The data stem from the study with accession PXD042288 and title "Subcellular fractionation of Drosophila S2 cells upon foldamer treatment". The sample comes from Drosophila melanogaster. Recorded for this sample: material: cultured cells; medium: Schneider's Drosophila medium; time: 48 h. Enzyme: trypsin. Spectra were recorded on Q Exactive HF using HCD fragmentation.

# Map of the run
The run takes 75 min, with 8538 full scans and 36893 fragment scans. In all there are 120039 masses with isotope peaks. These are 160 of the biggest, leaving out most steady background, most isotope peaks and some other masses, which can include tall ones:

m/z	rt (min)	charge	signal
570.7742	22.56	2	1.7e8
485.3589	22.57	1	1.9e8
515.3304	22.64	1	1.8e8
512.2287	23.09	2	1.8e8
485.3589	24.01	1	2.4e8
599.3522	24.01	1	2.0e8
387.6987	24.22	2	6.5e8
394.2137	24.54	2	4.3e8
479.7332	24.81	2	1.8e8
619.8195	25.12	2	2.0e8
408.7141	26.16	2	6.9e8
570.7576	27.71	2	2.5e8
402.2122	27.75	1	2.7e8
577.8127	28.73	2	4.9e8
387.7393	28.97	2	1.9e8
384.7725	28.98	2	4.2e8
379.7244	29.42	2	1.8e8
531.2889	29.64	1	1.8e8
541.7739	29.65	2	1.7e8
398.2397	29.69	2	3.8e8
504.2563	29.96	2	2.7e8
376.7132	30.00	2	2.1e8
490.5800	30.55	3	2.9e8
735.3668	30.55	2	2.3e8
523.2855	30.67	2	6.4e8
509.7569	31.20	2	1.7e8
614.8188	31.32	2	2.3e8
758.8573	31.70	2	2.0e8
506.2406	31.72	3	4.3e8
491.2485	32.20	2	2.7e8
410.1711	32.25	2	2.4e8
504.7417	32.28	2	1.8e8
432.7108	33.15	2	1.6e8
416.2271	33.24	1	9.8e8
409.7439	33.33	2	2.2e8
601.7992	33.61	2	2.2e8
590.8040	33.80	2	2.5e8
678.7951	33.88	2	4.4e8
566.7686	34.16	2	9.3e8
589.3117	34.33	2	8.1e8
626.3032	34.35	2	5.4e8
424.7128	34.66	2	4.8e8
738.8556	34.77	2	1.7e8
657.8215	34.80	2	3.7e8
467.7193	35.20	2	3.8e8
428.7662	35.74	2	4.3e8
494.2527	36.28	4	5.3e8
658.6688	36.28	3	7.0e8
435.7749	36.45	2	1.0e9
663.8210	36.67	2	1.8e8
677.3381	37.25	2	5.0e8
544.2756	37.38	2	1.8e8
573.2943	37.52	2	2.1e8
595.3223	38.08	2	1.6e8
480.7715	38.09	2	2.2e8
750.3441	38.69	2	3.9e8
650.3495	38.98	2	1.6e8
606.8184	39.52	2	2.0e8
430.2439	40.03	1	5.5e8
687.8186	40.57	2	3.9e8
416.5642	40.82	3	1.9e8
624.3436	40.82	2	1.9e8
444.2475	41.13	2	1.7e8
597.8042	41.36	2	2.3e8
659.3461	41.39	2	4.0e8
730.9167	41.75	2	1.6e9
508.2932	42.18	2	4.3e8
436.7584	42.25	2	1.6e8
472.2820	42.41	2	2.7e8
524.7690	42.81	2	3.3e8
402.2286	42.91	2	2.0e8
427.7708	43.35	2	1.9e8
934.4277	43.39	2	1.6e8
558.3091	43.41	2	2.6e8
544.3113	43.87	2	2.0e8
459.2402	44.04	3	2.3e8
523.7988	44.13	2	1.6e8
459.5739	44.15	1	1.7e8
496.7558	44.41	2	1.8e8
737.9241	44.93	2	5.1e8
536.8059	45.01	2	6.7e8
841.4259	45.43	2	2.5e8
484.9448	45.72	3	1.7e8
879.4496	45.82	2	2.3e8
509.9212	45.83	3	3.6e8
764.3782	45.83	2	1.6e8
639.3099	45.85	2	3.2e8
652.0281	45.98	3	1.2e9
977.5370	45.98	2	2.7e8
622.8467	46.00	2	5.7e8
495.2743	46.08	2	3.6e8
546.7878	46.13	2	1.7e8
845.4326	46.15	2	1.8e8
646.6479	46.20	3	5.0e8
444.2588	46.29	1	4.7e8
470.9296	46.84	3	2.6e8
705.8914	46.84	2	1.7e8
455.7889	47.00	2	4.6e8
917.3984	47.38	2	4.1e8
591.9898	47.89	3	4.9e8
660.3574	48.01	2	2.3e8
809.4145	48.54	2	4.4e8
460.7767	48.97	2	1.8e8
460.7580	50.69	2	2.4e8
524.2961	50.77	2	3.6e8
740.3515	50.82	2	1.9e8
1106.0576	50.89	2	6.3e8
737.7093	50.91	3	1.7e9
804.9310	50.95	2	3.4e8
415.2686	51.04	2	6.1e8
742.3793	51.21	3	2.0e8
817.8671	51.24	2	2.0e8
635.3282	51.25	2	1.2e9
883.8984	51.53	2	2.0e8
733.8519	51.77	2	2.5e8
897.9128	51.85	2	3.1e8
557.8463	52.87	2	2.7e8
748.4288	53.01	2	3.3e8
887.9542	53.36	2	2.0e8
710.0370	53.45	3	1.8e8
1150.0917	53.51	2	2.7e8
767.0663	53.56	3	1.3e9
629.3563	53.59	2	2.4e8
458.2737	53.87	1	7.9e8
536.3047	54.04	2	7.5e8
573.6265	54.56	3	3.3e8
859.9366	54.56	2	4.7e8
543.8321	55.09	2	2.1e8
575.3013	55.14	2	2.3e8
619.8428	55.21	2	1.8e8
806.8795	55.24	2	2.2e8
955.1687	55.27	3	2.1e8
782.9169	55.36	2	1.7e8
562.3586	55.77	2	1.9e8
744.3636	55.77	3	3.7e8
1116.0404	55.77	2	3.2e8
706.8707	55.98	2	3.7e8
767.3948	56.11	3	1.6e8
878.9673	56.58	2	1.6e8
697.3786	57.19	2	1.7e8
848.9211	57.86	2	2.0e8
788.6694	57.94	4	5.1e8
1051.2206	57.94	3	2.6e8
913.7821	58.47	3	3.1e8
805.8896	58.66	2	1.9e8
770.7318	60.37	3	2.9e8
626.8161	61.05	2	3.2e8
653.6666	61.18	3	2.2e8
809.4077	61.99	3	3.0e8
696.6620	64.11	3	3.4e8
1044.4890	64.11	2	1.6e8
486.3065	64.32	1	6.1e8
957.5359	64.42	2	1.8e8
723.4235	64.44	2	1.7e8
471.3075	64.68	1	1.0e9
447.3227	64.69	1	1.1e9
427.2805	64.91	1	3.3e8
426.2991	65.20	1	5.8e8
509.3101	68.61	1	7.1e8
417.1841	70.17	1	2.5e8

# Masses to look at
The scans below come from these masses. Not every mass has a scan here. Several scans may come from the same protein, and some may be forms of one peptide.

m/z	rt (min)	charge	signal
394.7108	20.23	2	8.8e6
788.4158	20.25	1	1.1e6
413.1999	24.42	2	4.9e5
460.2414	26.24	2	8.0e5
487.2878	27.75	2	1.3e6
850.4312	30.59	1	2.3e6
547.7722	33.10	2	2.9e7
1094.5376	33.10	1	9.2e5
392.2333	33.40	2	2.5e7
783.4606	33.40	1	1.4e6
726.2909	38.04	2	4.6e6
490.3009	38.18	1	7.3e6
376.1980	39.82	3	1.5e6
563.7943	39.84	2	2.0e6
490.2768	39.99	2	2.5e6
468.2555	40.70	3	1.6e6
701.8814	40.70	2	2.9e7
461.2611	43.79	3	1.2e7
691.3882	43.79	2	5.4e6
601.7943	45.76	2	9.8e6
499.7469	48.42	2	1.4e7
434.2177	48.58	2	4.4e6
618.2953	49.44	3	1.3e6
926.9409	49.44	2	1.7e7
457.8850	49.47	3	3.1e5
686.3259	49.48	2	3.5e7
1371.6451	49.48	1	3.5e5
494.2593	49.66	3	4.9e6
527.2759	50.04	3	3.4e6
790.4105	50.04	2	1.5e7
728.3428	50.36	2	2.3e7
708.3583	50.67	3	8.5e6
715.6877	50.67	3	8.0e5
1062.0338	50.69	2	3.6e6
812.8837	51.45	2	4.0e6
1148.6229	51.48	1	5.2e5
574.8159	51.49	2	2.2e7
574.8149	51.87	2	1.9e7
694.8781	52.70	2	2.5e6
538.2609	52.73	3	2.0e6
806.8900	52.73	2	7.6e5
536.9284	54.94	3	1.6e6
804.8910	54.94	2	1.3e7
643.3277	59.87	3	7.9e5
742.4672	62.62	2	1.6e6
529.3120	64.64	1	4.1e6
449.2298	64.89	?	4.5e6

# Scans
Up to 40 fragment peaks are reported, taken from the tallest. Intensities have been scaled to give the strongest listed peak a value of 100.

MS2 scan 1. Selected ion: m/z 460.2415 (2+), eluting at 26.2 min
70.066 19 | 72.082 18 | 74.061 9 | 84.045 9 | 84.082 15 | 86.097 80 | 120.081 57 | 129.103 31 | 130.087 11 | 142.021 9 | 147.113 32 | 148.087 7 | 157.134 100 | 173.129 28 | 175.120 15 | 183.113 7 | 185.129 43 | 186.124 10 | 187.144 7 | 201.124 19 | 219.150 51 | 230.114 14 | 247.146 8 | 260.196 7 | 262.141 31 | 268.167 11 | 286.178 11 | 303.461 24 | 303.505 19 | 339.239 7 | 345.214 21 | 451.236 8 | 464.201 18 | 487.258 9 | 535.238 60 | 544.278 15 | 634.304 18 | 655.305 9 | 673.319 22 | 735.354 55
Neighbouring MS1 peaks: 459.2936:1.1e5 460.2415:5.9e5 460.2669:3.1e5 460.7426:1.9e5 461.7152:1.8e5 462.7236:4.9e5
Fragment ions: [(147.113, "y1 +K"), (634.304, "y6"), (735.354, "y7 +T"), (185.129, "b2 +LA"), (286.178, "b3 +T"), (129.103, "y1-H2O"), (130.087, "y1-NH3"), (268.167, "b3-H2O"), (157.134, "a2"), (451.236, "precursor-H2O++"), (72.082, "immonium V"), (74.061, "immonium T"), (84.082, "immonium K-NH3"), (86.097, "immonium L/I")]
Proposed sequence: LATDADSVK, probability 50%
Source protein: Protein CDV3 homolog (Dmel\CG4892, Q9VJM2), if the peptide is right

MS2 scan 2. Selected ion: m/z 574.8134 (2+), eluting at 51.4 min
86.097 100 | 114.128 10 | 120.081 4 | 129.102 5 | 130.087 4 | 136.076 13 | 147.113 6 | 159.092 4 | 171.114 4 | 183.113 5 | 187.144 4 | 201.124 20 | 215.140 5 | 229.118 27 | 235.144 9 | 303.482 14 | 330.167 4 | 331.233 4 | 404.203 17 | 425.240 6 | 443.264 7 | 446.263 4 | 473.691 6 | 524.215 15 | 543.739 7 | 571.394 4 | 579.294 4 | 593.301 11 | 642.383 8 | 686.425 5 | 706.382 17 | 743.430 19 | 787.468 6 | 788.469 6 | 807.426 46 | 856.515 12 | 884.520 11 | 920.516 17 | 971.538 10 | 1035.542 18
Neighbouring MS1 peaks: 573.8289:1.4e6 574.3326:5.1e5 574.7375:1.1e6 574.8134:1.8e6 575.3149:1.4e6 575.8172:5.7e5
Fragment ions: [(147.113, "y1 +K"), (331.233, "y3 +AL"), (446.263, "y4 +D"), (593.301, "y5 +M[Oxidation]"), (706.382, "y6 +I"), (807.426, "y7 +T"), (920.516, "y8 +I"), (1035.542, "y9 +D"), (229.118, "b2 +ID"), (129.102, "y1-H2O"), (130.087, "y1-NH3"), (642.383, "y6-CH4SO"), (743.430, "y7-CH4SO"), (856.515, "y8-CH4SO"), (971.538, "y9-CH4SO"), (425.240, "b4-H2O"), (201.124, "a2"), (187.144, "int IT-CO"), (215.140, "int IT"), (330.167, "int DIT"), (86.097, "immonium L/I")]
Proposed sequence: IDITIM[Oxidation]DALK, probability 99%
Source protein: threonine--tRNA ligase (ThrRS, Q9VKB0)
Likely also present: VYPTDVLAIR [z=2] - y5 571.394, y6 686.425, y7 787.468, y8 884.520

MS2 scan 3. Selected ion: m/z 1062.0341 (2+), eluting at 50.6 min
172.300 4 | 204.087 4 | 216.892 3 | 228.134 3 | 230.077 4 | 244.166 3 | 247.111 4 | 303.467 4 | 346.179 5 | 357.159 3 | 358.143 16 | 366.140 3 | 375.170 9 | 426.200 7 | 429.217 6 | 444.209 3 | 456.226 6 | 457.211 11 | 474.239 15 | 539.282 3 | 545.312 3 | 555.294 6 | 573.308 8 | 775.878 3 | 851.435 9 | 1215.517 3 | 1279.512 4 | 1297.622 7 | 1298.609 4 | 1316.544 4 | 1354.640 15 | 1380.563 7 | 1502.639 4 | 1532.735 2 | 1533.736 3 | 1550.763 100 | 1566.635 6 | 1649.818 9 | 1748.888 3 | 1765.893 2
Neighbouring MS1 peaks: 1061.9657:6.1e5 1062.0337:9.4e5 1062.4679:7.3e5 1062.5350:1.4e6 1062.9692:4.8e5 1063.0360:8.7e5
Fragment ions: [(851.435, "y7"), (1297.622, "y11"), (1354.640, "y12 +G"), (1550.763, "y14 +PV"), (775.878, "y14++"), (1649.818, "y15 +V"), (1748.888, "y16 +V"), (228.134, "b2 +QV"), (375.170, "b3 +M[Oxidation]"), (474.239, "b4 +V"), (573.308, "b5 +V"), (1532.735, "y14-H2O"), (1533.736, "y14-NH3"), (357.159, "b3-H2O"), (358.143, "b3-NH3"), (456.226, "b4-H2O"), (457.211, "b4-NH3"), (555.294, "b5-H2O"), (545.312, "a5"), (247.111, "int VM[Oxidation]"), (346.179, "int VM[Oxidation]V")]
Proposed sequence: QVM[Oxidation]VVPVGPAYDQYAQSVR, probability 90%
Source protein: threonine--tRNA ligase (ThrRS, Q9VKB0)
Likely also present: DNLTLWTSDM[Oxidation]QAEGDGEPK [z=2] - b2 230.077, y2 244.166, b4 444.209, y12 1279.512, y13 1380.563, y14 1566.635

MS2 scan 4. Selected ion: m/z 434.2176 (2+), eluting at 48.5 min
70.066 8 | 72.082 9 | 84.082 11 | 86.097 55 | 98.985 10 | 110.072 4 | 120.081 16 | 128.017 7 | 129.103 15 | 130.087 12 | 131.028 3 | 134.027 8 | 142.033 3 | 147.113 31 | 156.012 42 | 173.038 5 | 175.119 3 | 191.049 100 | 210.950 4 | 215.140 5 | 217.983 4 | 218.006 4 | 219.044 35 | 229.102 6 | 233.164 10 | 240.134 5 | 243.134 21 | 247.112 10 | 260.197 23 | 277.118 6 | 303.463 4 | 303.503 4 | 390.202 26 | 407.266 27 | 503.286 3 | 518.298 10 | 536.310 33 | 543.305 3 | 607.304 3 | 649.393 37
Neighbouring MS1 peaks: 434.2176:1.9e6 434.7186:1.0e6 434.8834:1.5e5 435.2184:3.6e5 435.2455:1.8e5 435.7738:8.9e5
Fragment ions: [(147.113, "y1 +K"), (260.197, "y2 +L"), (407.266, "y3 +F"), (536.310, "y4 +E"), (649.393, "y5 +L"), (219.044, "b2 +GC[+58.0055]"), (129.103, "y1-H2O"), (130.087, "y1-NH3"), (518.298, "y4-H2O"), (191.049, "a2"), (215.140, "int LE-CO"), (243.134, "int LE"), (277.118, "int EF"), (390.202, "int LEF"), (503.286, "int LEFL"), (84.082, "immonium K-NH3"), (86.097, "immonium L/I"), (120.081, "immonium F")]
Proposed sequence: GC[+58.0055]LEFLK, probability 90%
Source protein: threonine--tRNA ligase (ThrRS, Q9VKB0)

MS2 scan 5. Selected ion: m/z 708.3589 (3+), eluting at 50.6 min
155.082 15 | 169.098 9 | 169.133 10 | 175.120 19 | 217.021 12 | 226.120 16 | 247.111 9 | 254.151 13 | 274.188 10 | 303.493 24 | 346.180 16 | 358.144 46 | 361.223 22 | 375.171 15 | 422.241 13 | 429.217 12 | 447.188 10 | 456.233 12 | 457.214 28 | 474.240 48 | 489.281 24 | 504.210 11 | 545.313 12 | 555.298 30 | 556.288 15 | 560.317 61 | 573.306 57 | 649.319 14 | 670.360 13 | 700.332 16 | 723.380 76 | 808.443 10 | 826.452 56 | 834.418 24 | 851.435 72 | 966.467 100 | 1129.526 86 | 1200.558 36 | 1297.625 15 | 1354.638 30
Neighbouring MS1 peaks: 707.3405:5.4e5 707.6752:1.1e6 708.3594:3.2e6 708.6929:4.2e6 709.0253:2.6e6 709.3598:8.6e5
The same neutral mass as scan 3, at another charge and at about the same time. Shared peaks include scan 3's b3, b4, b5, y7, y11 and y12.
Fragment ions: [(175.120, "y1 +R"), (274.188, "y2 +V"), (361.223, "y3 +S"), (489.281, "y4 +Q"), (560.317, "y5 +A"), (723.380, "y6 +Y"), (851.435, "y7 +Q"), (966.467, "y8 +D"), (1129.526, "y9 +Y"), (1200.558, "y10 +A"), (1297.625, "y11 +P"), (649.319, "y11++"), (1354.638, "y12 +G"), (375.171, "b3 +QVM[Oxidation]"), (474.240, "b4 +V"), (573.306, "b5 +V"), (670.360, "b6 +P"), (826.452, "b8 +VG"), (834.418, "y7-NH3"), (358.144, "b3-NH3"), (456.233, "b4-H2O"), (457.214, "b4-NH3"), (555.298, "b5-H2O"), (556.288, "b5-NH3"), (808.443, "b8-H2O"), (545.313, "a5"), (155.082, "int GP"), (169.098, "int PA"), (226.120, "int GPA"), (247.111, "int VM[Oxidation]"), (254.151, "int PVG"), (346.180, "int VM[Oxidation]V"), (422.241, "int PVGPA"), (447.188, "int PAYD")]
Proposed sequence: QVM[Oxidation]VVPVGPAYDQYAQSVR, probability 99%
Source protein: threonine--tRNA ligase (ThrRS, Q9VKB0)

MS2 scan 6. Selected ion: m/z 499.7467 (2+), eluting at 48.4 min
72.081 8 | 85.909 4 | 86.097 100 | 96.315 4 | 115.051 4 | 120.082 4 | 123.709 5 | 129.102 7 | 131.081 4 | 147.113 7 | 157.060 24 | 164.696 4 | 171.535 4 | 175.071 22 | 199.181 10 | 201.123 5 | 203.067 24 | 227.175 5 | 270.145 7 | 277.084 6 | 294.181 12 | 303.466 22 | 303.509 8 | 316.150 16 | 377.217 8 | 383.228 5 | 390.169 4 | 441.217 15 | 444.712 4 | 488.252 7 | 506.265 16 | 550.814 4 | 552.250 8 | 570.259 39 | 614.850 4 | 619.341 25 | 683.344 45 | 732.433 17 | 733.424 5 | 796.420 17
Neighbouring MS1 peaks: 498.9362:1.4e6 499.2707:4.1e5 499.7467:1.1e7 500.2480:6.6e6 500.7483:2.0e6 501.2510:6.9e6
Fragment ions: [(147.113, "y1 +K"), (294.181, "y2 +F"), (441.217, "y3 +M[Oxidation]"), (570.259, "y4 +E"), (683.344, "y5 +L"), (796.420, "y6 +L"), (203.067, "b2 +SD"), (316.150, "b3 +L"), (129.102, "y1-H2O"), (377.217, "y3-CH4SO"), (506.265, "y4-CH4SO"), (552.250, "y4-H2O"), (619.341, "y5-CH4SO"), (732.433, "y6-CH4SO"), (175.071, "a2"), (199.181, "int LL-CO"), (227.175, "int LL"), (277.084, "int EM[Oxidation]"), (390.169, "int LEM[Oxidation]"), (86.097, "immonium L/I"), (120.082, "immonium F")]
Proposed sequence: SDLLEM[Oxidation]FK, probability 99%
Source protein: threonine--tRNA ligase (ThrRS, Q9VKB0)

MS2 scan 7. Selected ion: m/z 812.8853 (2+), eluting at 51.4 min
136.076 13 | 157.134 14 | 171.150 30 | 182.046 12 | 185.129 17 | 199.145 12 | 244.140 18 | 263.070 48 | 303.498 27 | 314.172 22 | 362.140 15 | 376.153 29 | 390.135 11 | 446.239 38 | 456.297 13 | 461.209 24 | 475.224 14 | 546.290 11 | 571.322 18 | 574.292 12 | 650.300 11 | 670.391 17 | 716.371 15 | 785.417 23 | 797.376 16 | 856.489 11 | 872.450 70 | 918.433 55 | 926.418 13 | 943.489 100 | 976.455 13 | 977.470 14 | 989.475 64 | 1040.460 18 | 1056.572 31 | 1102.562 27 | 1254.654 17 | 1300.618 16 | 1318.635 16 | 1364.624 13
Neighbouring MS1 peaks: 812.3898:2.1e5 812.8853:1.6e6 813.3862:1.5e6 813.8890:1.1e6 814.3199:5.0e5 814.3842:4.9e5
Fragment ions: [(446.239, "y3 +PW[Oxidation]K"), (650.300, "y5 +GM[Oxidation]"), (797.376, "y6 +F"), (926.418, "y7 +E"), (1040.460, "y8 +N"), (185.129, "b2 +AL"), (976.455, "y8-CH4SO"), (157.134, "a2")]
Proposed sequence: ALAESLNEFGM[Oxidation]PW[Oxidation]K, probability 40%
Source protein: threonine--tRNA ligase (ThrRS, Q9VKB0), if the peptide is right

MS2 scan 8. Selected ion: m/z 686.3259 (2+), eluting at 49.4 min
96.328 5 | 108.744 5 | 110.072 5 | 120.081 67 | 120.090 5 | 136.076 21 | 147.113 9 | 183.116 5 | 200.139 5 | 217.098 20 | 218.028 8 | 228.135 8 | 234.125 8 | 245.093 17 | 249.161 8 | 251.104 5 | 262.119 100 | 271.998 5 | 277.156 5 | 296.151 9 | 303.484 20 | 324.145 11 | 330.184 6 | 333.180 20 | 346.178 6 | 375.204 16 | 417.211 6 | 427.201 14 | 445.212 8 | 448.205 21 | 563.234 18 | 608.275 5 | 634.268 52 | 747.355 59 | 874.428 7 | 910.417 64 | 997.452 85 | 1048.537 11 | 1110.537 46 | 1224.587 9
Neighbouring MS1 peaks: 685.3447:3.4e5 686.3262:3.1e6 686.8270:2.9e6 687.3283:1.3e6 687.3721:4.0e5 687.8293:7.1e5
Fragment ions: [(147.113, "y1 +K"), (333.180, "y3 +GE"), (448.205, "y4 +D"), (563.234, "y5 +D"), (634.268, "y6 +A"), (747.355, "y7 +I"), (910.417, "y8 +Y"), (997.452, "y9 +S"), (1110.537, "y10 +L"), (1224.587, "y11 +N"), (262.119, "b2 +FN"), (375.204, "b3 +L"), (245.093, "b2-NH3"), (445.212, "b4-NH3"), (608.275, "b5-NH3"), (234.125, "a2"), (200.139, "int NL-CO"), (228.135, "int NL"), (249.161, "int YI-CO"), (251.104, "int SY"), (277.156, "int YI"), (120.081, "immonium F"), (136.076, "immonium Y")]
Proposed sequence: FNLSYIADDGEK, probability 99%
Source protein: threonine--tRNA ligase (ThrRS, Q9VKB0)

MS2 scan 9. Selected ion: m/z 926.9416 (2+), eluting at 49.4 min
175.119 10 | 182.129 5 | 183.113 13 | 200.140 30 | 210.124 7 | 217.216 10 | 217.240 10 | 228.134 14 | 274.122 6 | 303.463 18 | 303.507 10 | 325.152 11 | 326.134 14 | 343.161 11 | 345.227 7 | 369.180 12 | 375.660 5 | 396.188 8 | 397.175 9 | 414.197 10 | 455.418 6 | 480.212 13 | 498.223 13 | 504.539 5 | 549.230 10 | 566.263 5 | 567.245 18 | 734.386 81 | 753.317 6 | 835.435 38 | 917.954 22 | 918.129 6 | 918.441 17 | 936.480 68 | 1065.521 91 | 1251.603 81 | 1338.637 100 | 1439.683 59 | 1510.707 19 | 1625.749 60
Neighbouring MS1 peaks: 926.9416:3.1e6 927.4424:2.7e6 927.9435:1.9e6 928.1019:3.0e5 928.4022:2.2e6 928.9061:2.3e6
Fragment ions: [(175.119, "y1 +R"), (345.227, "y3 +VA"), (734.386, "y6 +PYE"), (835.435, "y7 +T"), (936.480, "y8 +T"), (1065.521, "y9 +E"), (1251.603, "y10 +W"), (1338.637, "y11 +S"), (1439.683, "y12 +T"), (1510.707, "y13 +A"), (1625.749, "y14 +D"), (228.134, "b2 +QV"), (343.161, "b3 +D"), (414.197, "b4 +A"), (210.124, "b2-H2O"), (325.152, "b3-H2O"), (326.134, "b3-NH3"), (396.188, "b4-H2O"), (397.175, "b4-NH3"), (498.223, "b5-NH3"), (200.140, "a2")]
Proposed sequence: QVDATSWETTPYEVAR, probability 99%
Source protein: threonine--tRNA ligase (ThrRS, Q9VKB0)

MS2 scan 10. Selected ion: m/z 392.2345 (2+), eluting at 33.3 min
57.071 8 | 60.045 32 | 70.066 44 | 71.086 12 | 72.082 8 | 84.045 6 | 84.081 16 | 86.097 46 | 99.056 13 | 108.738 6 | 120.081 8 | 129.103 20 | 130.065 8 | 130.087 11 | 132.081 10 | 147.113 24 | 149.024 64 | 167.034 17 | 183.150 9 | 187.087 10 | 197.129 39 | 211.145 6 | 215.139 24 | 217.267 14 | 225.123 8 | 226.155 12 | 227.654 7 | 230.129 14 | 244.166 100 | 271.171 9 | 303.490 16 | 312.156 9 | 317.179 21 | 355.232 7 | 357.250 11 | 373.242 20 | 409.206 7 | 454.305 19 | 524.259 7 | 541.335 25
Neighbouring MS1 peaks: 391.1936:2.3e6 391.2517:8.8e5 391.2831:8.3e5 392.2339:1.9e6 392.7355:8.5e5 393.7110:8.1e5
Fragment ions: [(147.113, "y1 +K"), (244.166, "y2 +P"), (357.250, "y3 +L"), (454.305, "y4 +P"), (227.654, "y4++"), (541.335, "y5 +S"), (271.171, "y5++"), (129.103, "y1-H2O"), (130.087, "y1-NH3"), (226.155, "y2-H2O"), (225.123, "b2-H2O"), (312.156, "b3-H2O"), (409.206, "b4-H2O"), (215.139, "a2"), (183.150, "int PL-CO"), (211.145, "int PL"), (60.045, "immonium S"), (70.066, "immonium P"), (84.045, "immonium E-H2O"), (84.081, "immonium K-NH3"), (86.097, "immonium L/I")]
Proposed sequence: ELSPLPK, probability 99%
Source protein: threonine--tRNA ligase (ThrRS, Q9VKB0)

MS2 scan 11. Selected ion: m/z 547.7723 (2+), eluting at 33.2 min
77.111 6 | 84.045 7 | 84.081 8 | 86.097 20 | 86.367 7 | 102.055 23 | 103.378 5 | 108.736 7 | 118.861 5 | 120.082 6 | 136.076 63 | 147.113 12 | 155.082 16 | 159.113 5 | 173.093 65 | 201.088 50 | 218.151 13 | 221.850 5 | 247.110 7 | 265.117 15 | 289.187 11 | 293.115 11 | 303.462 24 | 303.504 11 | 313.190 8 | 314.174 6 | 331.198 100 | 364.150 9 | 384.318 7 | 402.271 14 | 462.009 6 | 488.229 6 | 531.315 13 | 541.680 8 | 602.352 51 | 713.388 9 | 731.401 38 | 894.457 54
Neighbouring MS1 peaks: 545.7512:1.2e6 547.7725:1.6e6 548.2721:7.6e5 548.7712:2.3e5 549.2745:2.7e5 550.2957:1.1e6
Fragment ions: [(147.113, "y1 +K"), (218.151, "y2 +A"), (289.187, "y3 +A"), (402.271, "y4 +L"), (531.315, "y5 +E"), (602.352, "y6 +A"), (731.401, "y7 +E"), (894.457, "y8 +Y"), (201.088, "b2 +AE"), (364.150, "b3 +Y"), (713.388, "y7-H2O"), (173.093, "a2"), (265.117, "int EY-CO"), (293.115, "int EY"), (314.174, "int AEL"), (84.045, "immonium E-H2O"), (84.081, "immonium K-NH3"), (86.097, "immonium L/I"), (102.055, "immonium E"), (136.076, "immonium Y")]
Proposed sequence: AEYEAELAAK, probability 99%
Source protein: threonine--tRNA ligase (ThrRS, Q9VKB0)

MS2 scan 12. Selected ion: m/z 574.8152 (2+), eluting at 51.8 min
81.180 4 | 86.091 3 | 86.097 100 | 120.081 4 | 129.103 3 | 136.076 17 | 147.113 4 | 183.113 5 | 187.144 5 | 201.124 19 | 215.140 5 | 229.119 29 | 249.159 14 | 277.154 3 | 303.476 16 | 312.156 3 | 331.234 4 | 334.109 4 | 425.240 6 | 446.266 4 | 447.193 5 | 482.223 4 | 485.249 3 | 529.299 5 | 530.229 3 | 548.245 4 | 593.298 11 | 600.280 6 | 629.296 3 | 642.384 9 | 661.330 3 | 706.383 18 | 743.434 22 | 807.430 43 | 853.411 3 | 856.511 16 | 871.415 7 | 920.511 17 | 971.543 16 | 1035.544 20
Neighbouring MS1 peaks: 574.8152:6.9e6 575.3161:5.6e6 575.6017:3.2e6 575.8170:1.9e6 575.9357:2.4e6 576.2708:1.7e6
Same precursor as scan 2 and at about the same time. Shared peaks include scan 2's y1, y3, y4, y5, y6, y7, y8 and y9.
Fragment ions: [(147.113, "y1 +K"), (331.234, "y3 +AL"), (446.266, "y4 +D"), (593.298, "y5 +M[Oxidation]"), (706.383, "y6 +I"), (807.430, "y7 +T"), (920.511, "y8 +I"), (1035.544, "y9 +D"), (229.119, "b2 +ID"), (129.103, "y1-H2O"), (529.299, "y5-CH4SO"), (642.384, "y6-CH4SO"), (743.434, "y7-CH4SO"), (856.511, "y8-CH4SO"), (971.543, "y9-CH4SO"), (425.240, "b4-H2O"), (871.415, "b8-H2O"), (201.124, "a2"), (187.144, "int IT-CO"), (215.140, "int IT"), (334.109, "int M[Oxidation]DA"), (447.193, "int IM[Oxidation]DA"), (86.097, "immonium L/I")]
Proposed sequence: IDITIM[Oxidation]DALK, probability 99%
Source protein: threonine--tRNA ligase (ThrRS, Q9VKB0)

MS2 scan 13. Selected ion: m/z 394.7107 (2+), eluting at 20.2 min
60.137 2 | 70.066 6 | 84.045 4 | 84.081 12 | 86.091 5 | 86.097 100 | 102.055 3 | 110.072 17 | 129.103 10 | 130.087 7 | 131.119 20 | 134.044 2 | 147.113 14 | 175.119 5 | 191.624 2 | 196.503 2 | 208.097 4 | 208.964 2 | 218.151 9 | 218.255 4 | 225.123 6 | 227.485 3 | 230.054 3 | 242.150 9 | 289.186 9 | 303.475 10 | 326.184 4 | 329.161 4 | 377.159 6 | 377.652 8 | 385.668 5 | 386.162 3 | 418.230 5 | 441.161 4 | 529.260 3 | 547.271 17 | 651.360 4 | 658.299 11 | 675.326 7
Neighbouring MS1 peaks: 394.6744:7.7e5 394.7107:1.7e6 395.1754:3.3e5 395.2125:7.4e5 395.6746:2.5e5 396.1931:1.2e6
Fragment ions: [(147.113, "y1 +K"), (218.151, "y2 +A"), (289.186, "y3 +A"), (418.230, "y4 +E"), (547.271, "y5 +E"), (675.326, "y6 +Q"), (242.150, "b2 +LQ"), (129.103, "y1-H2O"), (130.087, "y1-NH3"), (529.260, "y5-H2O"), (658.299, "y6-NH3"), (329.161, "y6-H2O++"), (225.123, "b2-NH3"), (84.045, "immonium E-H2O"), (84.081, "immonium K-NH3"), (86.097, "immonium L/I"), (102.055, "immonium E")]
Proposed sequence: LQEEAAK, probability 99%
Source protein: threonine--tRNA ligase (ThrRS, Q9VKB0)

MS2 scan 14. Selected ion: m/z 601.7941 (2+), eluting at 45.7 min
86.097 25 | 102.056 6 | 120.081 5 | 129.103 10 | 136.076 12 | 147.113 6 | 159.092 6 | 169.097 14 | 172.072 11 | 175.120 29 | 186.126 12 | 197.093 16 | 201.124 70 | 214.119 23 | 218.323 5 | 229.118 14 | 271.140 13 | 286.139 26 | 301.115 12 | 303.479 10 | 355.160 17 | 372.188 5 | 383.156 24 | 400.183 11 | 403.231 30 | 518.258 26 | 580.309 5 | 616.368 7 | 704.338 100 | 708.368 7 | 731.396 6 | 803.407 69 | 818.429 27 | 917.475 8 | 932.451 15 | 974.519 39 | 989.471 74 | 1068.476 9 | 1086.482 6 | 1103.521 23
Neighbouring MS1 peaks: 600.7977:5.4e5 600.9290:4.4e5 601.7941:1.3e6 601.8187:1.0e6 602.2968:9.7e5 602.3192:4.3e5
Fragment ions: [(175.120, "y1 +R"), (403.231, "y3 +LD"), (518.258, "y4 +D"), (704.338, "y5 +W"), (803.407, "y6 +V"), (932.451, "y7 +E"), (989.471, "y8 +G"), (1103.521, "y9 +N"), (214.119, "b2 +VN"), (271.140, "b3 +G"), (400.183, "b4 +E"), (1086.482, "y9-NH3"), (197.093, "b2-NH3"), (383.156, "b4-NH3"), (186.126, "a2"), (372.188, "a4"), (172.072, "int NG"), (201.124, "int EV-CO"), (229.118, "int EV"), (286.139, "int GEV"), (301.115, "int NGE"), (86.097, "immonium L/I"), (102.056, "immonium E"), (159.092, "immonium W")]
Proposed sequence: VNGEVWDLDR, probability 99%
Source protein: threonine--tRNA ligase (ThrRS, Q9VKB0)

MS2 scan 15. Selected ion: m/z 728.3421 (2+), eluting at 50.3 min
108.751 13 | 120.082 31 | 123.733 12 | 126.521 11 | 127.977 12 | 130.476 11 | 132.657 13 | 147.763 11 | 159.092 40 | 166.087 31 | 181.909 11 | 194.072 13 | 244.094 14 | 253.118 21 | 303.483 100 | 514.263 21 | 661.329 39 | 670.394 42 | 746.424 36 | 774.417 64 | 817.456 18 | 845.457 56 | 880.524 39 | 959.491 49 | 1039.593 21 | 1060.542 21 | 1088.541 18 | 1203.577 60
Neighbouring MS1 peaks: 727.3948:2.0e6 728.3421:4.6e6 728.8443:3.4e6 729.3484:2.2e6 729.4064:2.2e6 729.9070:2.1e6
Fragment ions: [(166.087, "y1 +F"), (253.118, "y2 +S"), (514.263, "b4"), (661.329, "b5 +F"), (774.417, "b6 +I"), (845.457, "b7 +A"), (959.491, "b8 +N"), (1088.541, "b9 +E"), (1203.577, "b10 +D"), (746.424, "a6"), (817.456, "a7"), (1060.542, "a9"), (244.094, "int NE"), (120.082, "immonium F")]
Proposed sequence: IRDEFIANEDSF, probability 99%
Source protein: threonine--tRNA ligase (ThrRS, Q9VKB0)

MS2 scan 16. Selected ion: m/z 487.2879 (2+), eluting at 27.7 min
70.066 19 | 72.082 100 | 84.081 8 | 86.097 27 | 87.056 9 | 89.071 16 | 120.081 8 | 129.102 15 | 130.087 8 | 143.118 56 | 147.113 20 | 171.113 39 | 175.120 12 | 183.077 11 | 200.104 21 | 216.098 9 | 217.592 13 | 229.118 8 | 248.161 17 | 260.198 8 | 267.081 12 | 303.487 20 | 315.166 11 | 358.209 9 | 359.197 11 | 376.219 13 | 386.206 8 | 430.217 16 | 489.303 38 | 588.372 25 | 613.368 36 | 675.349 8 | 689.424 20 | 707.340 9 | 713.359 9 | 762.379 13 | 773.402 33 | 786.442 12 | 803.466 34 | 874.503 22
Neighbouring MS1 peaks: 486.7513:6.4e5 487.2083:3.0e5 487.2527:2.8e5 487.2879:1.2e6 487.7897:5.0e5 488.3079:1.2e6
Fragment ions: [(147.113, "y1 +K"), (248.161, "y2 +T"), (588.372, "y5 +LIN"), (689.424, "y6 +T"), (803.466, "y7 +N"), (171.113, "b2 +AV"), (386.206, "b4 +NT"), (129.102, "y1-H2O"), (130.087, "y1-NH3"), (786.442, "y7-NH3"), (143.118, "a2"), (358.209, "a4"), (216.098, "int NT"), (315.166, "int VNT"), (72.082, "immonium V"), (84.081, "immonium K-NH3"), (86.097, "immonium L/I"), (87.056, "immonium N")]
Proposed sequence: AVNTLINTK, probability 70%

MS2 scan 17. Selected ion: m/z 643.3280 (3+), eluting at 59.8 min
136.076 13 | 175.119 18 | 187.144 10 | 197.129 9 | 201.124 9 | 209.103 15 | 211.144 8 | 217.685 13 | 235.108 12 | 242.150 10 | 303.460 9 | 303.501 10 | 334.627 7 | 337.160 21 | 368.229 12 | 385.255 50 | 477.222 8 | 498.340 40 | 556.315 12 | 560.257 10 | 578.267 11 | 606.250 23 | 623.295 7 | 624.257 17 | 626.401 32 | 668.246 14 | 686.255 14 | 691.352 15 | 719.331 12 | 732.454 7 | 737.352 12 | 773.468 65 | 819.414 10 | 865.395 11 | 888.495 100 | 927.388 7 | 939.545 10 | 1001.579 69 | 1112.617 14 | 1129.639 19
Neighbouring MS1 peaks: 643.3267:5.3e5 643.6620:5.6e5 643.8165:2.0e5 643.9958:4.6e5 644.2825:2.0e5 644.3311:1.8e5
Fragment ions: nothing assigned
Proposed sequence: no confident match

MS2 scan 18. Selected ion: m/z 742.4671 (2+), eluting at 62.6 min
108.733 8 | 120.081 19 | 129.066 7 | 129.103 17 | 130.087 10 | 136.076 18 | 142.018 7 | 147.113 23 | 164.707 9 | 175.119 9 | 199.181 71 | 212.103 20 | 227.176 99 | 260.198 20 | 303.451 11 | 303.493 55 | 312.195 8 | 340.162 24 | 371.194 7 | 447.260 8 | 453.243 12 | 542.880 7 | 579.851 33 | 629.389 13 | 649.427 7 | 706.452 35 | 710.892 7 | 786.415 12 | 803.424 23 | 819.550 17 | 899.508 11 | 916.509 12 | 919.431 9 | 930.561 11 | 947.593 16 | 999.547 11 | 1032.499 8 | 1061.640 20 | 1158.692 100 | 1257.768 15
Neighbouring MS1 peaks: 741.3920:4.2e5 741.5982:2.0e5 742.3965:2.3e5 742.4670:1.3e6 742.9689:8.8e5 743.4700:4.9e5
Fragment ions: [(147.113, "y1 +K"), (260.198, "y2 +L"), (649.427, "y5 +YLI"), (706.452, "y6 +G"), (819.550, "y7 +I"), (947.593, "y8 +Q"), (1061.640, "y9 +N"), (1158.692, "y10 +P"), (579.851, "y10++"), (1257.768, "y11 +V"), (629.389, "y11++"), (227.176, "b2 +LI"), (129.103, "y1-H2O"), (130.087, "y1-NH3"), (930.561, "y8-NH3"), (199.181, "a2"), (212.103, "int PN"), (340.162, "int PNQ"), (447.260, "int IGYL"), (136.076, "immonium Y")]
Proposed sequence: LIVPNQIGYLILK, probability 99%
Source protein: Ragulator complex protein LAMTOR4 homolog (Lamtor4, Q9VZL6)

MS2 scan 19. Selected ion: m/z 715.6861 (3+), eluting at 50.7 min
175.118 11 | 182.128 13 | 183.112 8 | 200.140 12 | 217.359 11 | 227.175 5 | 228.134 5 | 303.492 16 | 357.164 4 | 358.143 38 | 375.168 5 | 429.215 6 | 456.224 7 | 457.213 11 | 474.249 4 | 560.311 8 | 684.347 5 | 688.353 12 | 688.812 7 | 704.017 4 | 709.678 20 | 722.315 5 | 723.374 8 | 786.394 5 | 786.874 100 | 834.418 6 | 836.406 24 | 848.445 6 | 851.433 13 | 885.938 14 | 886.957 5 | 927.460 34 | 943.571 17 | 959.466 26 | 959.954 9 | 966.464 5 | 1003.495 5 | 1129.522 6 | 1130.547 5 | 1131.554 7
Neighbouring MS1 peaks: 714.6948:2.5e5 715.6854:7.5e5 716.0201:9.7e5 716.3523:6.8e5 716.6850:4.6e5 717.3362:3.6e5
Fragment ions: nothing assigned
Proposed sequence: unassigned

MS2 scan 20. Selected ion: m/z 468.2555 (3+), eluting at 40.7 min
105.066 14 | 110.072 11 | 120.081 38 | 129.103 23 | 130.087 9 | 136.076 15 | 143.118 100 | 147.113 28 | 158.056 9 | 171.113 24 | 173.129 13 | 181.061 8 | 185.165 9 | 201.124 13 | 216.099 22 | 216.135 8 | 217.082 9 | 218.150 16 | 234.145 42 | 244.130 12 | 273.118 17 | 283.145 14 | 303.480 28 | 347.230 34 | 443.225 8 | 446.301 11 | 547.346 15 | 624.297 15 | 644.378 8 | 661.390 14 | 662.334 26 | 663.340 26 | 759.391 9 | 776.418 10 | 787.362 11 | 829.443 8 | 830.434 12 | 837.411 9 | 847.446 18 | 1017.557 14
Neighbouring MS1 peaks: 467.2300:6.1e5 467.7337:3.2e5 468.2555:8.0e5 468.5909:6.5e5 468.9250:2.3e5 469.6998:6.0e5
Fragment ions: [(147.113, "y1 +K"), (234.145, "y2 +S"), (347.230, "y3 +I"), (446.301, "y4 +V"), (547.346, "y5 +T"), (661.390, "y6 +N"), (776.418, "y7 +D"), (847.446, "y8 +A"), (1017.557, "y10 +GL"), (171.113, "b2 +GI"), (443.225, "b5 +SQG"), (129.103, "y1-H2O"), (130.087, "y1-NH3"), (216.135, "y2-H2O"), (759.391, "y7-NH3"), (829.443, "y8-H2O"), (830.434, "y8-NH3"), (143.118, "a2"), (173.129, "int IS-CO"), (201.124, "int IS"), (216.099, "int SQ"), (273.118, "int SQG")]
Proposed sequence: GISQGLADNTVISK, probability 99%
Source protein: threonine--tRNA ligase (ThrRS, Q9VKB0)

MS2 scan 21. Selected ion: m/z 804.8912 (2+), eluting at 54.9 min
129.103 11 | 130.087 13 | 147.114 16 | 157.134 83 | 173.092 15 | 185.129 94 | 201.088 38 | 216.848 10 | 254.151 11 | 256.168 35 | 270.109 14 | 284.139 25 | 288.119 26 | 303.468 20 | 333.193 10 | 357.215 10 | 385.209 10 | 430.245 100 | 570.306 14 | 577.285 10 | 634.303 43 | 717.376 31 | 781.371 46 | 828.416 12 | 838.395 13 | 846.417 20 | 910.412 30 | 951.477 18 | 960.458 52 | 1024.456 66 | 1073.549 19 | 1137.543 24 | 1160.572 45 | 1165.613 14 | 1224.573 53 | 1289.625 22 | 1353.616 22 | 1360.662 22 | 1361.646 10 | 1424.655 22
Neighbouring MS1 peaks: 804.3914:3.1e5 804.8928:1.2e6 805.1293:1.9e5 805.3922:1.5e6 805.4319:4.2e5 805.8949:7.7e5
Fragment ions: [(147.114, "y1 +K"), (333.193, "y2 +W"), (430.245, "y3 +P"), (577.285, "y4 +M[Oxidation]"), (634.303, "y5 +G"), (781.371, "y6 +F"), (910.412, "y7 +E"), (1024.456, "y8 +N"), (1137.543, "y9 +L"), (1224.573, "y10 +S"), (1353.616, "y11 +E"), (1424.655, "y12 +A"), (185.129, "b2 +AL"), (256.168, "b3 +A"), (385.209, "b4 +E"), (828.416, "b8"), (129.103, "y1-H2O"), (130.087, "y1-NH3"), (570.306, "y5-CH4SO"), (717.376, "y6-CH4SO"), (846.417, "y7-CH4SO"), (960.458, "y8-CH4SO"), (1073.549, "y9-CH4SO"), (1160.572, "y10-CH4SO"), (1289.625, "y11-CH4SO"), (1360.662, "y12-CH4SO"), (157.134, "a2"), (357.215, "a4"), (173.092, "int AE-CO"), (201.088, "int AE"), (270.109, "int AES-H2O"), (284.139, "int PW"), (288.119, "int AES")]
Proposed sequence: ALAESLNEFGM[Oxidation]PWK, probability 99%
Source protein: threonine--tRNA ligase (ThrRS, Q9VKB0)

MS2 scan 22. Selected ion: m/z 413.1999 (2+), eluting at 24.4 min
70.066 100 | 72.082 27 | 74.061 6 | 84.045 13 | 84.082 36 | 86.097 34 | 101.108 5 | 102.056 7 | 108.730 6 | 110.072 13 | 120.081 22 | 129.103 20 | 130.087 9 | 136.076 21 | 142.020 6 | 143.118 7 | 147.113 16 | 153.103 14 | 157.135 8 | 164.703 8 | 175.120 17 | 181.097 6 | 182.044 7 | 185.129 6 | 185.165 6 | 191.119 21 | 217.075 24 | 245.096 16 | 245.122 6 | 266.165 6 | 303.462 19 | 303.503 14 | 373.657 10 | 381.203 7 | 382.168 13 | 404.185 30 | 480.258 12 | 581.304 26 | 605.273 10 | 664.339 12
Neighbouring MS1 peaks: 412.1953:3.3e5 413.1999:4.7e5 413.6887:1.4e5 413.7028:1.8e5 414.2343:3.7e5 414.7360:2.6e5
Fragment ions: [(175.120, "y1 +R"), (480.258, "y4 +FAS"), (581.304, "y5 +T"), (245.096, "b2 +PM[Oxidation]"), (245.122, "y2-NH3"), (664.339, "y6-CH4SO"), (181.097, "b2-CH4SO"), (381.203, "precursor-CH4SO++"), (70.066, "immonium P"), (74.061, "immonium T"), (120.081, "immonium F")]
Proposed sequence: PM[Oxidation]TFASR, probability 45%

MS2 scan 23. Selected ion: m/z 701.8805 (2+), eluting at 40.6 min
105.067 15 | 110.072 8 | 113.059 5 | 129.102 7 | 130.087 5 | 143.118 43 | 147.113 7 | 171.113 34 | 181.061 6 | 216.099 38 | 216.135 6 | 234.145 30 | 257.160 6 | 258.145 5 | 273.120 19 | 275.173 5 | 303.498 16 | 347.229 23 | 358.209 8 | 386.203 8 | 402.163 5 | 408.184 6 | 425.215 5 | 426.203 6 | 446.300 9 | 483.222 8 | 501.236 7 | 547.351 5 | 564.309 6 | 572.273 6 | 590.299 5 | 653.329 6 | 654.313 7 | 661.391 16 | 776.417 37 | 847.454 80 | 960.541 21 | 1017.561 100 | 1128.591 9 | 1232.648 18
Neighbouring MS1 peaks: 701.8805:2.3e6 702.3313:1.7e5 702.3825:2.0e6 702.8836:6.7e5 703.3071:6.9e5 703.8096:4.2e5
The same neutral mass as scan 20, in a different charge state and at about the same time. Recurring here: that scan's y2, y3, y4, y5, y6, y7, y8 and y10.
Fragment ions: [(147.113, "y1 +K"), (234.145, "y2 +S"), (347.229, "y3 +I"), (446.300, "y4 +V"), (547.351, "y5 +T"), (661.391, "y6 +N"), (776.417, "y7 +D"), (847.454, "y8 +A"), (960.541, "y9 +L"), (1017.561, "y10 +G"), (1232.648, "y12 +SQ"), (171.113, "b2 +GI"), (258.145, "b3 +S"), (386.203, "b4 +Q"), (129.102, "y1-H2O"), (130.087, "y1-NH3"), (216.135, "y2-H2O"), (1128.591, "y11-NH3"), (564.309, "y11-H2O++"), (425.215, "b5-H2O"), (426.203, "b5-NH3"), (143.118, "a2"), (358.209, "a4"), (216.099, "int SQ"), (273.120, "int SQG"), (402.163, "int ADNT")]
Proposed sequence: GISQGLADNTVISK, probability 99%
Source protein: threonine--tRNA ligase (ThrRS, Q9VKB0)

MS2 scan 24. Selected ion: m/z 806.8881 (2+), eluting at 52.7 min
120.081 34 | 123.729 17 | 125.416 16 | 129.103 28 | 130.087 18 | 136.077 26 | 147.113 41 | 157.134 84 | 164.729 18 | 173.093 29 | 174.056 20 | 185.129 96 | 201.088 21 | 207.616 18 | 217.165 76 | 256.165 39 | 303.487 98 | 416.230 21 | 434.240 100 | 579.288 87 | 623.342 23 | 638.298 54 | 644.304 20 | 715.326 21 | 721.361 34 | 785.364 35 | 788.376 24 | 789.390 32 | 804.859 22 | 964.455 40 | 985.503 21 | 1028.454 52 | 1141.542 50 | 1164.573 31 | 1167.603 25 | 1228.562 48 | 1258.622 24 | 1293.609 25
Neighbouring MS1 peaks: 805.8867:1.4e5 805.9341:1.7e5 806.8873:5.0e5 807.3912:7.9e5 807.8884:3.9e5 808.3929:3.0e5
Relative to scan 21, this peptide measures about 3.99 Da heavier. Shared peaks include scan 21's b2, b3 and y1. Shifted by that mass: that scan's y3 to 434.240, y5 to 638.298, y6 to 785.364, y8 to 1028.454, y9 to 1141.542.
Fragment ions: [(147.113, "y1 +K"), (434.240, "y3 +PW[Trp->Kynurenin]"), (638.298, "y5 +GM[Oxidation]"), (785.364, "y6 +F"), (1028.454, "y8 +NE"), (1141.542, "y9 +L"), (1228.562, "y10 +S"), (185.129, "b2 +AL"), (256.165, "b3 +A"), (129.103, "y1-H2O"), (130.087, "y1-NH3"), (416.230, "y3-H2O"), (964.455, "y8-CH4SO"), (1164.573, "y10-CH4SO"), (1293.609, "y11-CH4SO"), (157.134, "a2"), (173.093, "int AE-CO"), (201.088, "int AE"), (120.081, "immonium F")]
Proposed sequence: ALAESLNEFGM[Oxidation]PW[Trp->Kynurenin]K, probability 90%
Source protein: threonine--tRNA ligase (ThrRS, Q9VKB0)

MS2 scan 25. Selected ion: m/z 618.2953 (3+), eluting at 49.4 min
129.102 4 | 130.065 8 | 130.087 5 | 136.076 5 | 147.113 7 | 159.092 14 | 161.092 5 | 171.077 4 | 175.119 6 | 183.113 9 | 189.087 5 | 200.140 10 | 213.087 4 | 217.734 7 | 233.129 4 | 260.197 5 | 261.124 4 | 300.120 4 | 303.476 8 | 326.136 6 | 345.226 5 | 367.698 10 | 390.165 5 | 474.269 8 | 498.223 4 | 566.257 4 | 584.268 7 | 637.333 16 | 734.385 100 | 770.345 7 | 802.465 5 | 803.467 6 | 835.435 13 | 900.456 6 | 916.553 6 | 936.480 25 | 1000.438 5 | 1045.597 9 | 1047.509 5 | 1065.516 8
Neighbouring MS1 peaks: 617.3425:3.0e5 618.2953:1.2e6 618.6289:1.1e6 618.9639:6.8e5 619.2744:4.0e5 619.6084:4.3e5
The same neutral mass as scan 9, in a different charge state and at about the same time. Recurring here: scan 9's y1, y3, y6, y7, y8 and y9.
Fragment ions: [(175.119, "y1 +R"), (345.226, "y3 +VA"), (474.269, "y4 +E"), (637.333, "y5 +Y"), (734.385, "y6 +P"), (367.698, "y6++"), (835.435, "y7 +T"), (936.480, "y8 +T"), (1065.516, "y9 +E"), (1047.509, "y9-H2O"), (326.136, "b3-NH3"), (498.223, "b5-NH3"), (584.268, "b6-H2O"), (770.345, "b7-H2O"), (1000.438, "b9-H2O"), (200.140, "a2"), (161.092, "int TS-CO"), (171.077, "int TS-H2O"), (189.087, "int TS"), (233.129, "int PY-CO"), (261.124, "int PY"), (390.165, "int PYE"), (136.076, "immonium Y"), (159.092, "immonium W")]
Proposed sequence: QVDATSWETTPYEVAR, probability 99%
Source protein: threonine--tRNA ligase (ThrRS, Q9VKB0)

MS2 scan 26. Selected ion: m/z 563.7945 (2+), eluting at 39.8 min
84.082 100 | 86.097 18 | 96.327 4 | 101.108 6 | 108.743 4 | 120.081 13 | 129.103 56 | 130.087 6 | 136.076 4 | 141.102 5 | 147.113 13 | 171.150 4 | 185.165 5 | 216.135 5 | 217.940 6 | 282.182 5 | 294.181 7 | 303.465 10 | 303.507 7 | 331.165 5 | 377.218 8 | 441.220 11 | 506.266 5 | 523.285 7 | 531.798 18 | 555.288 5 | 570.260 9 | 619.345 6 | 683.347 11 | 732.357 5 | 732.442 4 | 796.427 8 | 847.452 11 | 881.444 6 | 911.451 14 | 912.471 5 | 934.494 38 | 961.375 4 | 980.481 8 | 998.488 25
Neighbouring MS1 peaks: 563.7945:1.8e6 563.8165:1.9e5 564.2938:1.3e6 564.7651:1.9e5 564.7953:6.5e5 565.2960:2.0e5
Relative to scan 6, this peptide measures about 128.10 Da heavier. Shared peaks include that scan's y1, y2, y3, y4, y5 and y6. Moved by the same mass: scan 6's b2 to 331.165 (b3 here).
Fragment ions: [(147.113, "y1 +K"), (294.181, "y2 +F"), (441.220, "y3 +M[Oxidation]"), (570.260, "y4 +E"), (683.347, "y5 +L"), (796.427, "y6 +L"), (911.451, "y7 +D"), (998.488, "y8 +S"), (216.135, "b2 +KS"), (331.165, "b3 +D"), (980.481, "b8"), (129.103, "y1-H2O"), (130.087, "y1-NH3"), (377.218, "y3-CH4SO"), (506.266, "y4-CH4SO"), (619.345, "y5-CH4SO"), (934.494, "y8-CH4SO"), (101.108, "a1"), (531.798, "precursor-CH4SO++"), (555.288, "precursor-NH3++"), (84.082, "immonium K-NH3"), (86.097, "immonium L/I"), (120.081, "immonium F")]
Proposed sequence: KSDLLEM[Oxidation]FK, probability 99%
Source protein: threonine--tRNA ligase (ThrRS, Q9VKB0)

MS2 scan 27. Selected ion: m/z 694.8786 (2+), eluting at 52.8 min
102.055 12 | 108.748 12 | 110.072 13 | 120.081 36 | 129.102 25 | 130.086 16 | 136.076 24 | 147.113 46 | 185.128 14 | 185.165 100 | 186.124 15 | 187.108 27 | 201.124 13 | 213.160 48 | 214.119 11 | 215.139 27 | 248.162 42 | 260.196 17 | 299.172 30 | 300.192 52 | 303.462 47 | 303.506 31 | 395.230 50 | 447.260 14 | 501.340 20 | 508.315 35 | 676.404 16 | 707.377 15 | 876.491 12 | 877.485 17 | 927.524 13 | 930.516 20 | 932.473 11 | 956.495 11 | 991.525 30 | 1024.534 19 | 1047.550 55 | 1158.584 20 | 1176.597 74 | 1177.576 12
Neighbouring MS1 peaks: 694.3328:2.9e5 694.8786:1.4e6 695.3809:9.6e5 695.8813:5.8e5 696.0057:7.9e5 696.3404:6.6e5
Fragment ions: [(147.113, "y1 +K"), (260.196, "y2 +L"), (501.340, "y4 +QL"), (876.491, "y7 +C[+58.0055]TL"), (1047.550, "y9 +GN"), (1176.597, "y10 +E"), (213.160, "b2 +VL"), (129.102, "y1-H2O"), (130.086, "y1-NH3"), (1158.584, "y10-H2O"), (185.165, "a2"), (102.055, "immonium E")]
Proposed sequence: VLEGNC[+58.0055]TLQLLK, probability 90%
Source protein: threonine--tRNA ligase (ThrRS, Q9VKB0)

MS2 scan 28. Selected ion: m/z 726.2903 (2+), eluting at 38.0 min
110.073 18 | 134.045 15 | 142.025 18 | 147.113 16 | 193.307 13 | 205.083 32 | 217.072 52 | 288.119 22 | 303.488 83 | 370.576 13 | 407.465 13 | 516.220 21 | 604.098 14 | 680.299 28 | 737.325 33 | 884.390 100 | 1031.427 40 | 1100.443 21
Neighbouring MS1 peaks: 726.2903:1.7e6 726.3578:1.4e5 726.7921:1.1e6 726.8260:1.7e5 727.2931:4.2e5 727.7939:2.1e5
Fragment ions: [(134.045, "y1 +D"), (205.083, "y2 +A"), (680.299, "b6"), (737.325, "b7 +G"), (884.390, "b8 +F"), (1031.427, "b9 +M[Oxidation]"), (516.220, "b9++"), (1100.443, "b10-H2O"), (288.119, "int SEA"), (110.073, "immonium H")]
Proposed sequence: DQLHDAGFM[Oxidation]SEAD, probability 99%
Source protein: threonine--tRNA ligase (ThrRS, Q9VKB0)

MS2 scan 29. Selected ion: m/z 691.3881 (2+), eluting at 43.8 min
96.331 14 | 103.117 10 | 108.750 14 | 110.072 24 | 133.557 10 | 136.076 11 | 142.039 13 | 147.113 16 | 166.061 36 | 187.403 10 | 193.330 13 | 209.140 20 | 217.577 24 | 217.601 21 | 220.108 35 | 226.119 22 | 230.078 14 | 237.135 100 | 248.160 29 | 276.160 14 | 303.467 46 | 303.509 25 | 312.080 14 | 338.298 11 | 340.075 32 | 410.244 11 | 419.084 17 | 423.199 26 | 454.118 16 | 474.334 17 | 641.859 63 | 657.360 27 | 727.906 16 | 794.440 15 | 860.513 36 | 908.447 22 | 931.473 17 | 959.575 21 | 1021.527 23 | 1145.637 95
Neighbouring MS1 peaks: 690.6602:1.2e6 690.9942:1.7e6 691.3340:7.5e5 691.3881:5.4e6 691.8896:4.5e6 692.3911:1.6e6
Fragment ions: [(147.113, "y1 +K"), (248.160, "y2 +T"), (474.334, "y4 +LI"), (860.513, "y8"), (959.575, "y9 +V"), (1145.637, "y11 +GE"), (641.859, "y12++ +H"), (237.135, "b2 +VH"), (423.199, "b4 +GE"), (908.447, "b9"), (1021.527, "b10 +L"), (209.140, "a2"), (110.072, "immonium H")]
Proposed sequence: VHGEVSVAELITK, probability 99%
Source protein: threonine--tRNA ligase (ThrRS, Q9VKB0)

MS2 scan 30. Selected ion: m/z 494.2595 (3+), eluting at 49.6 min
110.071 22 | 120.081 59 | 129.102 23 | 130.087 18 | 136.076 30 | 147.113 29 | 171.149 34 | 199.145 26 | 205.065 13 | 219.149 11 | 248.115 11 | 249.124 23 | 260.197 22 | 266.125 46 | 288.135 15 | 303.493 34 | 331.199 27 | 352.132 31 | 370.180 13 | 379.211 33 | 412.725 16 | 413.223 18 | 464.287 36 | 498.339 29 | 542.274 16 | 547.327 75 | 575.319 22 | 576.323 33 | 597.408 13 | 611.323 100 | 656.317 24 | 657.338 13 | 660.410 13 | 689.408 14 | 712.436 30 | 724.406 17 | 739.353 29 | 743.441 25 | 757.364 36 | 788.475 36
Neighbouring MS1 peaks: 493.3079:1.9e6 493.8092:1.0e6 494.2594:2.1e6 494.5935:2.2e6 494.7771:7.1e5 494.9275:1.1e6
Fragment ions: [(147.113, "y1 +K"), (260.197, "y2 +I"), (464.287, "y4 +GF"), (611.323, "y5 +M[Oxidation]"), (724.406, "y6 +L"), (266.125, "b3 +GAH"), (379.211, "b4 +I"), (542.274, "b5 +Y"), (656.317, "b6 +N"), (757.364, "b7 +T"), (129.102, "y1-H2O"), (130.087, "y1-NH3"), (547.327, "y5-CH4SO"), (660.410, "y6-CH4SO"), (248.115, "b3-H2O"), (739.353, "b7-H2O"), (370.180, "b7-H2O++"), (205.065, "int M[Oxidation]G"), (352.132, "int M[Oxidation]GF"), (110.071, "immonium H"), (120.081, "immonium F"), (136.076, "immonium Y")]
Proposed sequence: GAHIYNTLM[Oxidation]GFIK, probability 99%
Source protein: threonine--tRNA ligase (ThrRS, Q9VKB0)

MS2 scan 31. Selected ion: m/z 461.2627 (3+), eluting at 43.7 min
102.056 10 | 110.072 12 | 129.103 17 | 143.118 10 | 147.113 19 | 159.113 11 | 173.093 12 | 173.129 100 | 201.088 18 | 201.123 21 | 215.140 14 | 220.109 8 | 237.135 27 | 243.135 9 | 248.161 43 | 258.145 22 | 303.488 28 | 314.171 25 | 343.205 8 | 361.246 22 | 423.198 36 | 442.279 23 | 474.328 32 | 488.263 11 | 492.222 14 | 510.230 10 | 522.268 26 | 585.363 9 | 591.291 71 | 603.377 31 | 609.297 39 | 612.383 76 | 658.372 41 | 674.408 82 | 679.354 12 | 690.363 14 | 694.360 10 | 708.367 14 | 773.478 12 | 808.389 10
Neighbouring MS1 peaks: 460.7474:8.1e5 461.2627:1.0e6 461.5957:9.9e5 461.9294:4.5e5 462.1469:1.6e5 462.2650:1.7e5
The same neutral mass as scan 29, at another charge and at about the same time. The peaks in common include that scan's b2, b4, y1, y2 and y4.
Fragment ions: [(147.113, "y1 +K"), (248.161, "y2 +T"), (361.246, "y3 +I"), (474.328, "y4 +L"), (603.377, "y5 +E"), (674.408, "y6 +A"), (773.478, "y7 +V"), (237.135, "b2 +VH"), (423.198, "b4 +GE"), (522.268, "b5 +V"), (609.297, "b6 +S"), (708.367, "b7 +V"), (129.103, "y1-H2O"), (585.363, "y5-H2O"), (591.291, "b6-H2O"), (690.363, "b7-H2O"), (173.093, "int AE-CO"), (201.088, "int AE"), (215.140, "int IT"), (243.135, "int EL"), (258.145, "int SVA"), (314.171, "int AEL"), (102.056, "immonium E"), (110.072, "immonium H")]
Proposed sequence: VHGEVSVAELITK, probability 99%
Source protein: threonine--tRNA ligase (ThrRS, Q9VKB0)

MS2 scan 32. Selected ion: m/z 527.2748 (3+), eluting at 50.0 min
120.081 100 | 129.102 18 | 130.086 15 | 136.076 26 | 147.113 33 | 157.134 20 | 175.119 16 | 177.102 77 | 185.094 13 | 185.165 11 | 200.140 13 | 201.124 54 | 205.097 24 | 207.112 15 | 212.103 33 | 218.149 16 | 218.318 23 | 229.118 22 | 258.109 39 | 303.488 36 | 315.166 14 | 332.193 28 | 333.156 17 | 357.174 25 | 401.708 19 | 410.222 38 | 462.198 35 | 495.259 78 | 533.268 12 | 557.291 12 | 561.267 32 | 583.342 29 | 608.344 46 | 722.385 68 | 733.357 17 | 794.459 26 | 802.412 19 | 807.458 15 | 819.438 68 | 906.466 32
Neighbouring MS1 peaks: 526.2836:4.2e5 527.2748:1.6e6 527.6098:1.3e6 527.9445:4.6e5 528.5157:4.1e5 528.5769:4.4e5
Fragment ions: [(147.113, "y1 +K"), (218.149, "y2 +A"), (332.193, "y3 +N"), (495.259, "y4 +Y"), (608.344, "y5 +I"), (722.385, "y6 +N"), (819.438, "y7 +P"), (410.222, "y7++"), (906.466, "y8 +S"), (205.097, "b2 +GF"), (333.156, "b3 +Q"), (462.198, "b4 +E"), (561.267, "b5 +V"), (129.102, "y1-H2O"), (130.086, "y1-NH3"), (200.140, "y2-H2O"), (201.124, "y2-NH3"), (315.166, "y3-NH3"), (802.412, "y7-NH3"), (401.708, "y7-NH3++"), (177.102, "a2"), (185.094, "int SP"), (212.103, "int PN"), (229.118, "int EV"), (258.109, "int QE"), (357.174, "int QEV"), (120.081, "immonium F"), (136.076, "immonium Y")]
Proposed sequence: GFQEVISPNIYNAK, probability 99%
Source protein: threonine--tRNA ligase (ThrRS, Q9VKB0)

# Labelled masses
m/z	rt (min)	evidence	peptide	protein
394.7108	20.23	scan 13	LQEEAAK	ThrRS
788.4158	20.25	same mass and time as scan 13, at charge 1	LQEEAAK	ThrRS
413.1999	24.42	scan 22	PM[Oxidation]TFASR (only a guess)	-
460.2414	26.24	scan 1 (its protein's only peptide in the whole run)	LATDADSVK (uncertain)	Protein CDV3 homolog (Q9VJM2), if the peptide is right (rests on one peptide)
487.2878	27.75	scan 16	AVNTLINTK (uncertain)	-
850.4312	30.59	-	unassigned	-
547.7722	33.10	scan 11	AEYEAELAAK	ThrRS
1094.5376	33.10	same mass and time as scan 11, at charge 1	AEYEAELAAK	ThrRS
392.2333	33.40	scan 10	ELSPLPK	ThrRS
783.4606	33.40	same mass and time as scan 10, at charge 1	ELSPLPK	ThrRS
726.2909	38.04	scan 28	DQLHDAGFM[Oxidation]SEAD	ThrRS
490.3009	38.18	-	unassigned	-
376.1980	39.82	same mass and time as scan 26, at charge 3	KSDLLEM[Oxidation]FK	ThrRS
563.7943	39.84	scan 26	KSDLLEM[Oxidation]FK	ThrRS
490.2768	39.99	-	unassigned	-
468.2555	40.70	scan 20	GISQGLADNTVISK	ThrRS
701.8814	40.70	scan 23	GISQGLADNTVISK	ThrRS
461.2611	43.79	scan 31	VHGEVSVAELITK	ThrRS
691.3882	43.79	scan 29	VHGEVSVAELITK	ThrRS
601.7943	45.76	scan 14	VNGEVWDLDR	ThrRS
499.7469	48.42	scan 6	SDLLEM[Oxidation]FK	ThrRS
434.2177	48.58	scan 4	GC[+58.0055]LEFLK	ThrRS
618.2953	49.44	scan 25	QVDATSWETTPYEVAR	ThrRS
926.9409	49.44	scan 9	QVDATSWETTPYEVAR	ThrRS
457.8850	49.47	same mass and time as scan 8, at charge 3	FNLSYIADDGEK	ThrRS
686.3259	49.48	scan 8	FNLSYIADDGEK	ThrRS
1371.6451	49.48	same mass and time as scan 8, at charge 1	FNLSYIADDGEK	ThrRS
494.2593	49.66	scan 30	GAHIYNTLM[Oxidation]GFIK	ThrRS
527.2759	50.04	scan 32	GFQEVISPNIYNAK	ThrRS
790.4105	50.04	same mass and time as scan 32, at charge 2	GFQEVISPNIYNAK	ThrRS
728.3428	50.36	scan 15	IRDEFIANEDSF	ThrRS
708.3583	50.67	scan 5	QVM[Oxidation]VVPVGPAYDQYAQSVR	ThrRS
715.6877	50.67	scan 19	unassigned	-
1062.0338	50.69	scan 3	QVM[Oxidation]VVPVGPAYDQYAQSVR	ThrRS
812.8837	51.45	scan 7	ALAESLNEFGM[Oxidation]PW[Oxidation]K (only a guess)	ThrRS, if the peptide is right
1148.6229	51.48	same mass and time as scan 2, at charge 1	IDITIM[Oxidation]DALK	ThrRS
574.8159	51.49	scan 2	IDITIM[Oxidation]DALK	ThrRS
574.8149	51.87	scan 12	IDITIM[Oxidation]DALK	ThrRS
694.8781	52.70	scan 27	VLEGNC[+58.0055]TLQLLK	ThrRS
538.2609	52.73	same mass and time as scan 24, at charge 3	ALAESLNEFGM[Oxidation]PW[Trp->Kynurenin]K	ThrRS
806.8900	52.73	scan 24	ALAESLNEFGM[Oxidation]PW[Trp->Kynurenin]K	ThrRS
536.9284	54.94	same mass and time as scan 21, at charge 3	ALAESLNEFGM[Oxidation]PWK	ThrRS
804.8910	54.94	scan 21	ALAESLNEFGM[Oxidation]PWK	ThrRS
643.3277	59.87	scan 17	unassigned	-
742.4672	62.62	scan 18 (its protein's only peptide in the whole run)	LIVPNQIGYLILK	Lamtor4 (rests on one peptide)
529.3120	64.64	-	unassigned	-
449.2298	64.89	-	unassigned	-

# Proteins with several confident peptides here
- Scans 2, 3, 4, 5, 6, 8, 9, 10, 11, 12, 13, 14, 15, 20, 21, 23, 24, 25, 26, 27, 28, 29, 30, 31 and 32: 19 peptides of threonine--tRNA ligase (ThrRS, Q9VKB0). These scans cover residues 75-81, 95-104, 118-169, 249-257, 340-346, 375-387, 394-407, 504-510, 544-557, 570-579, 597-608, 645-676, 720-732 and 736-747 of its 747 residues. Scan 7 may belong here too.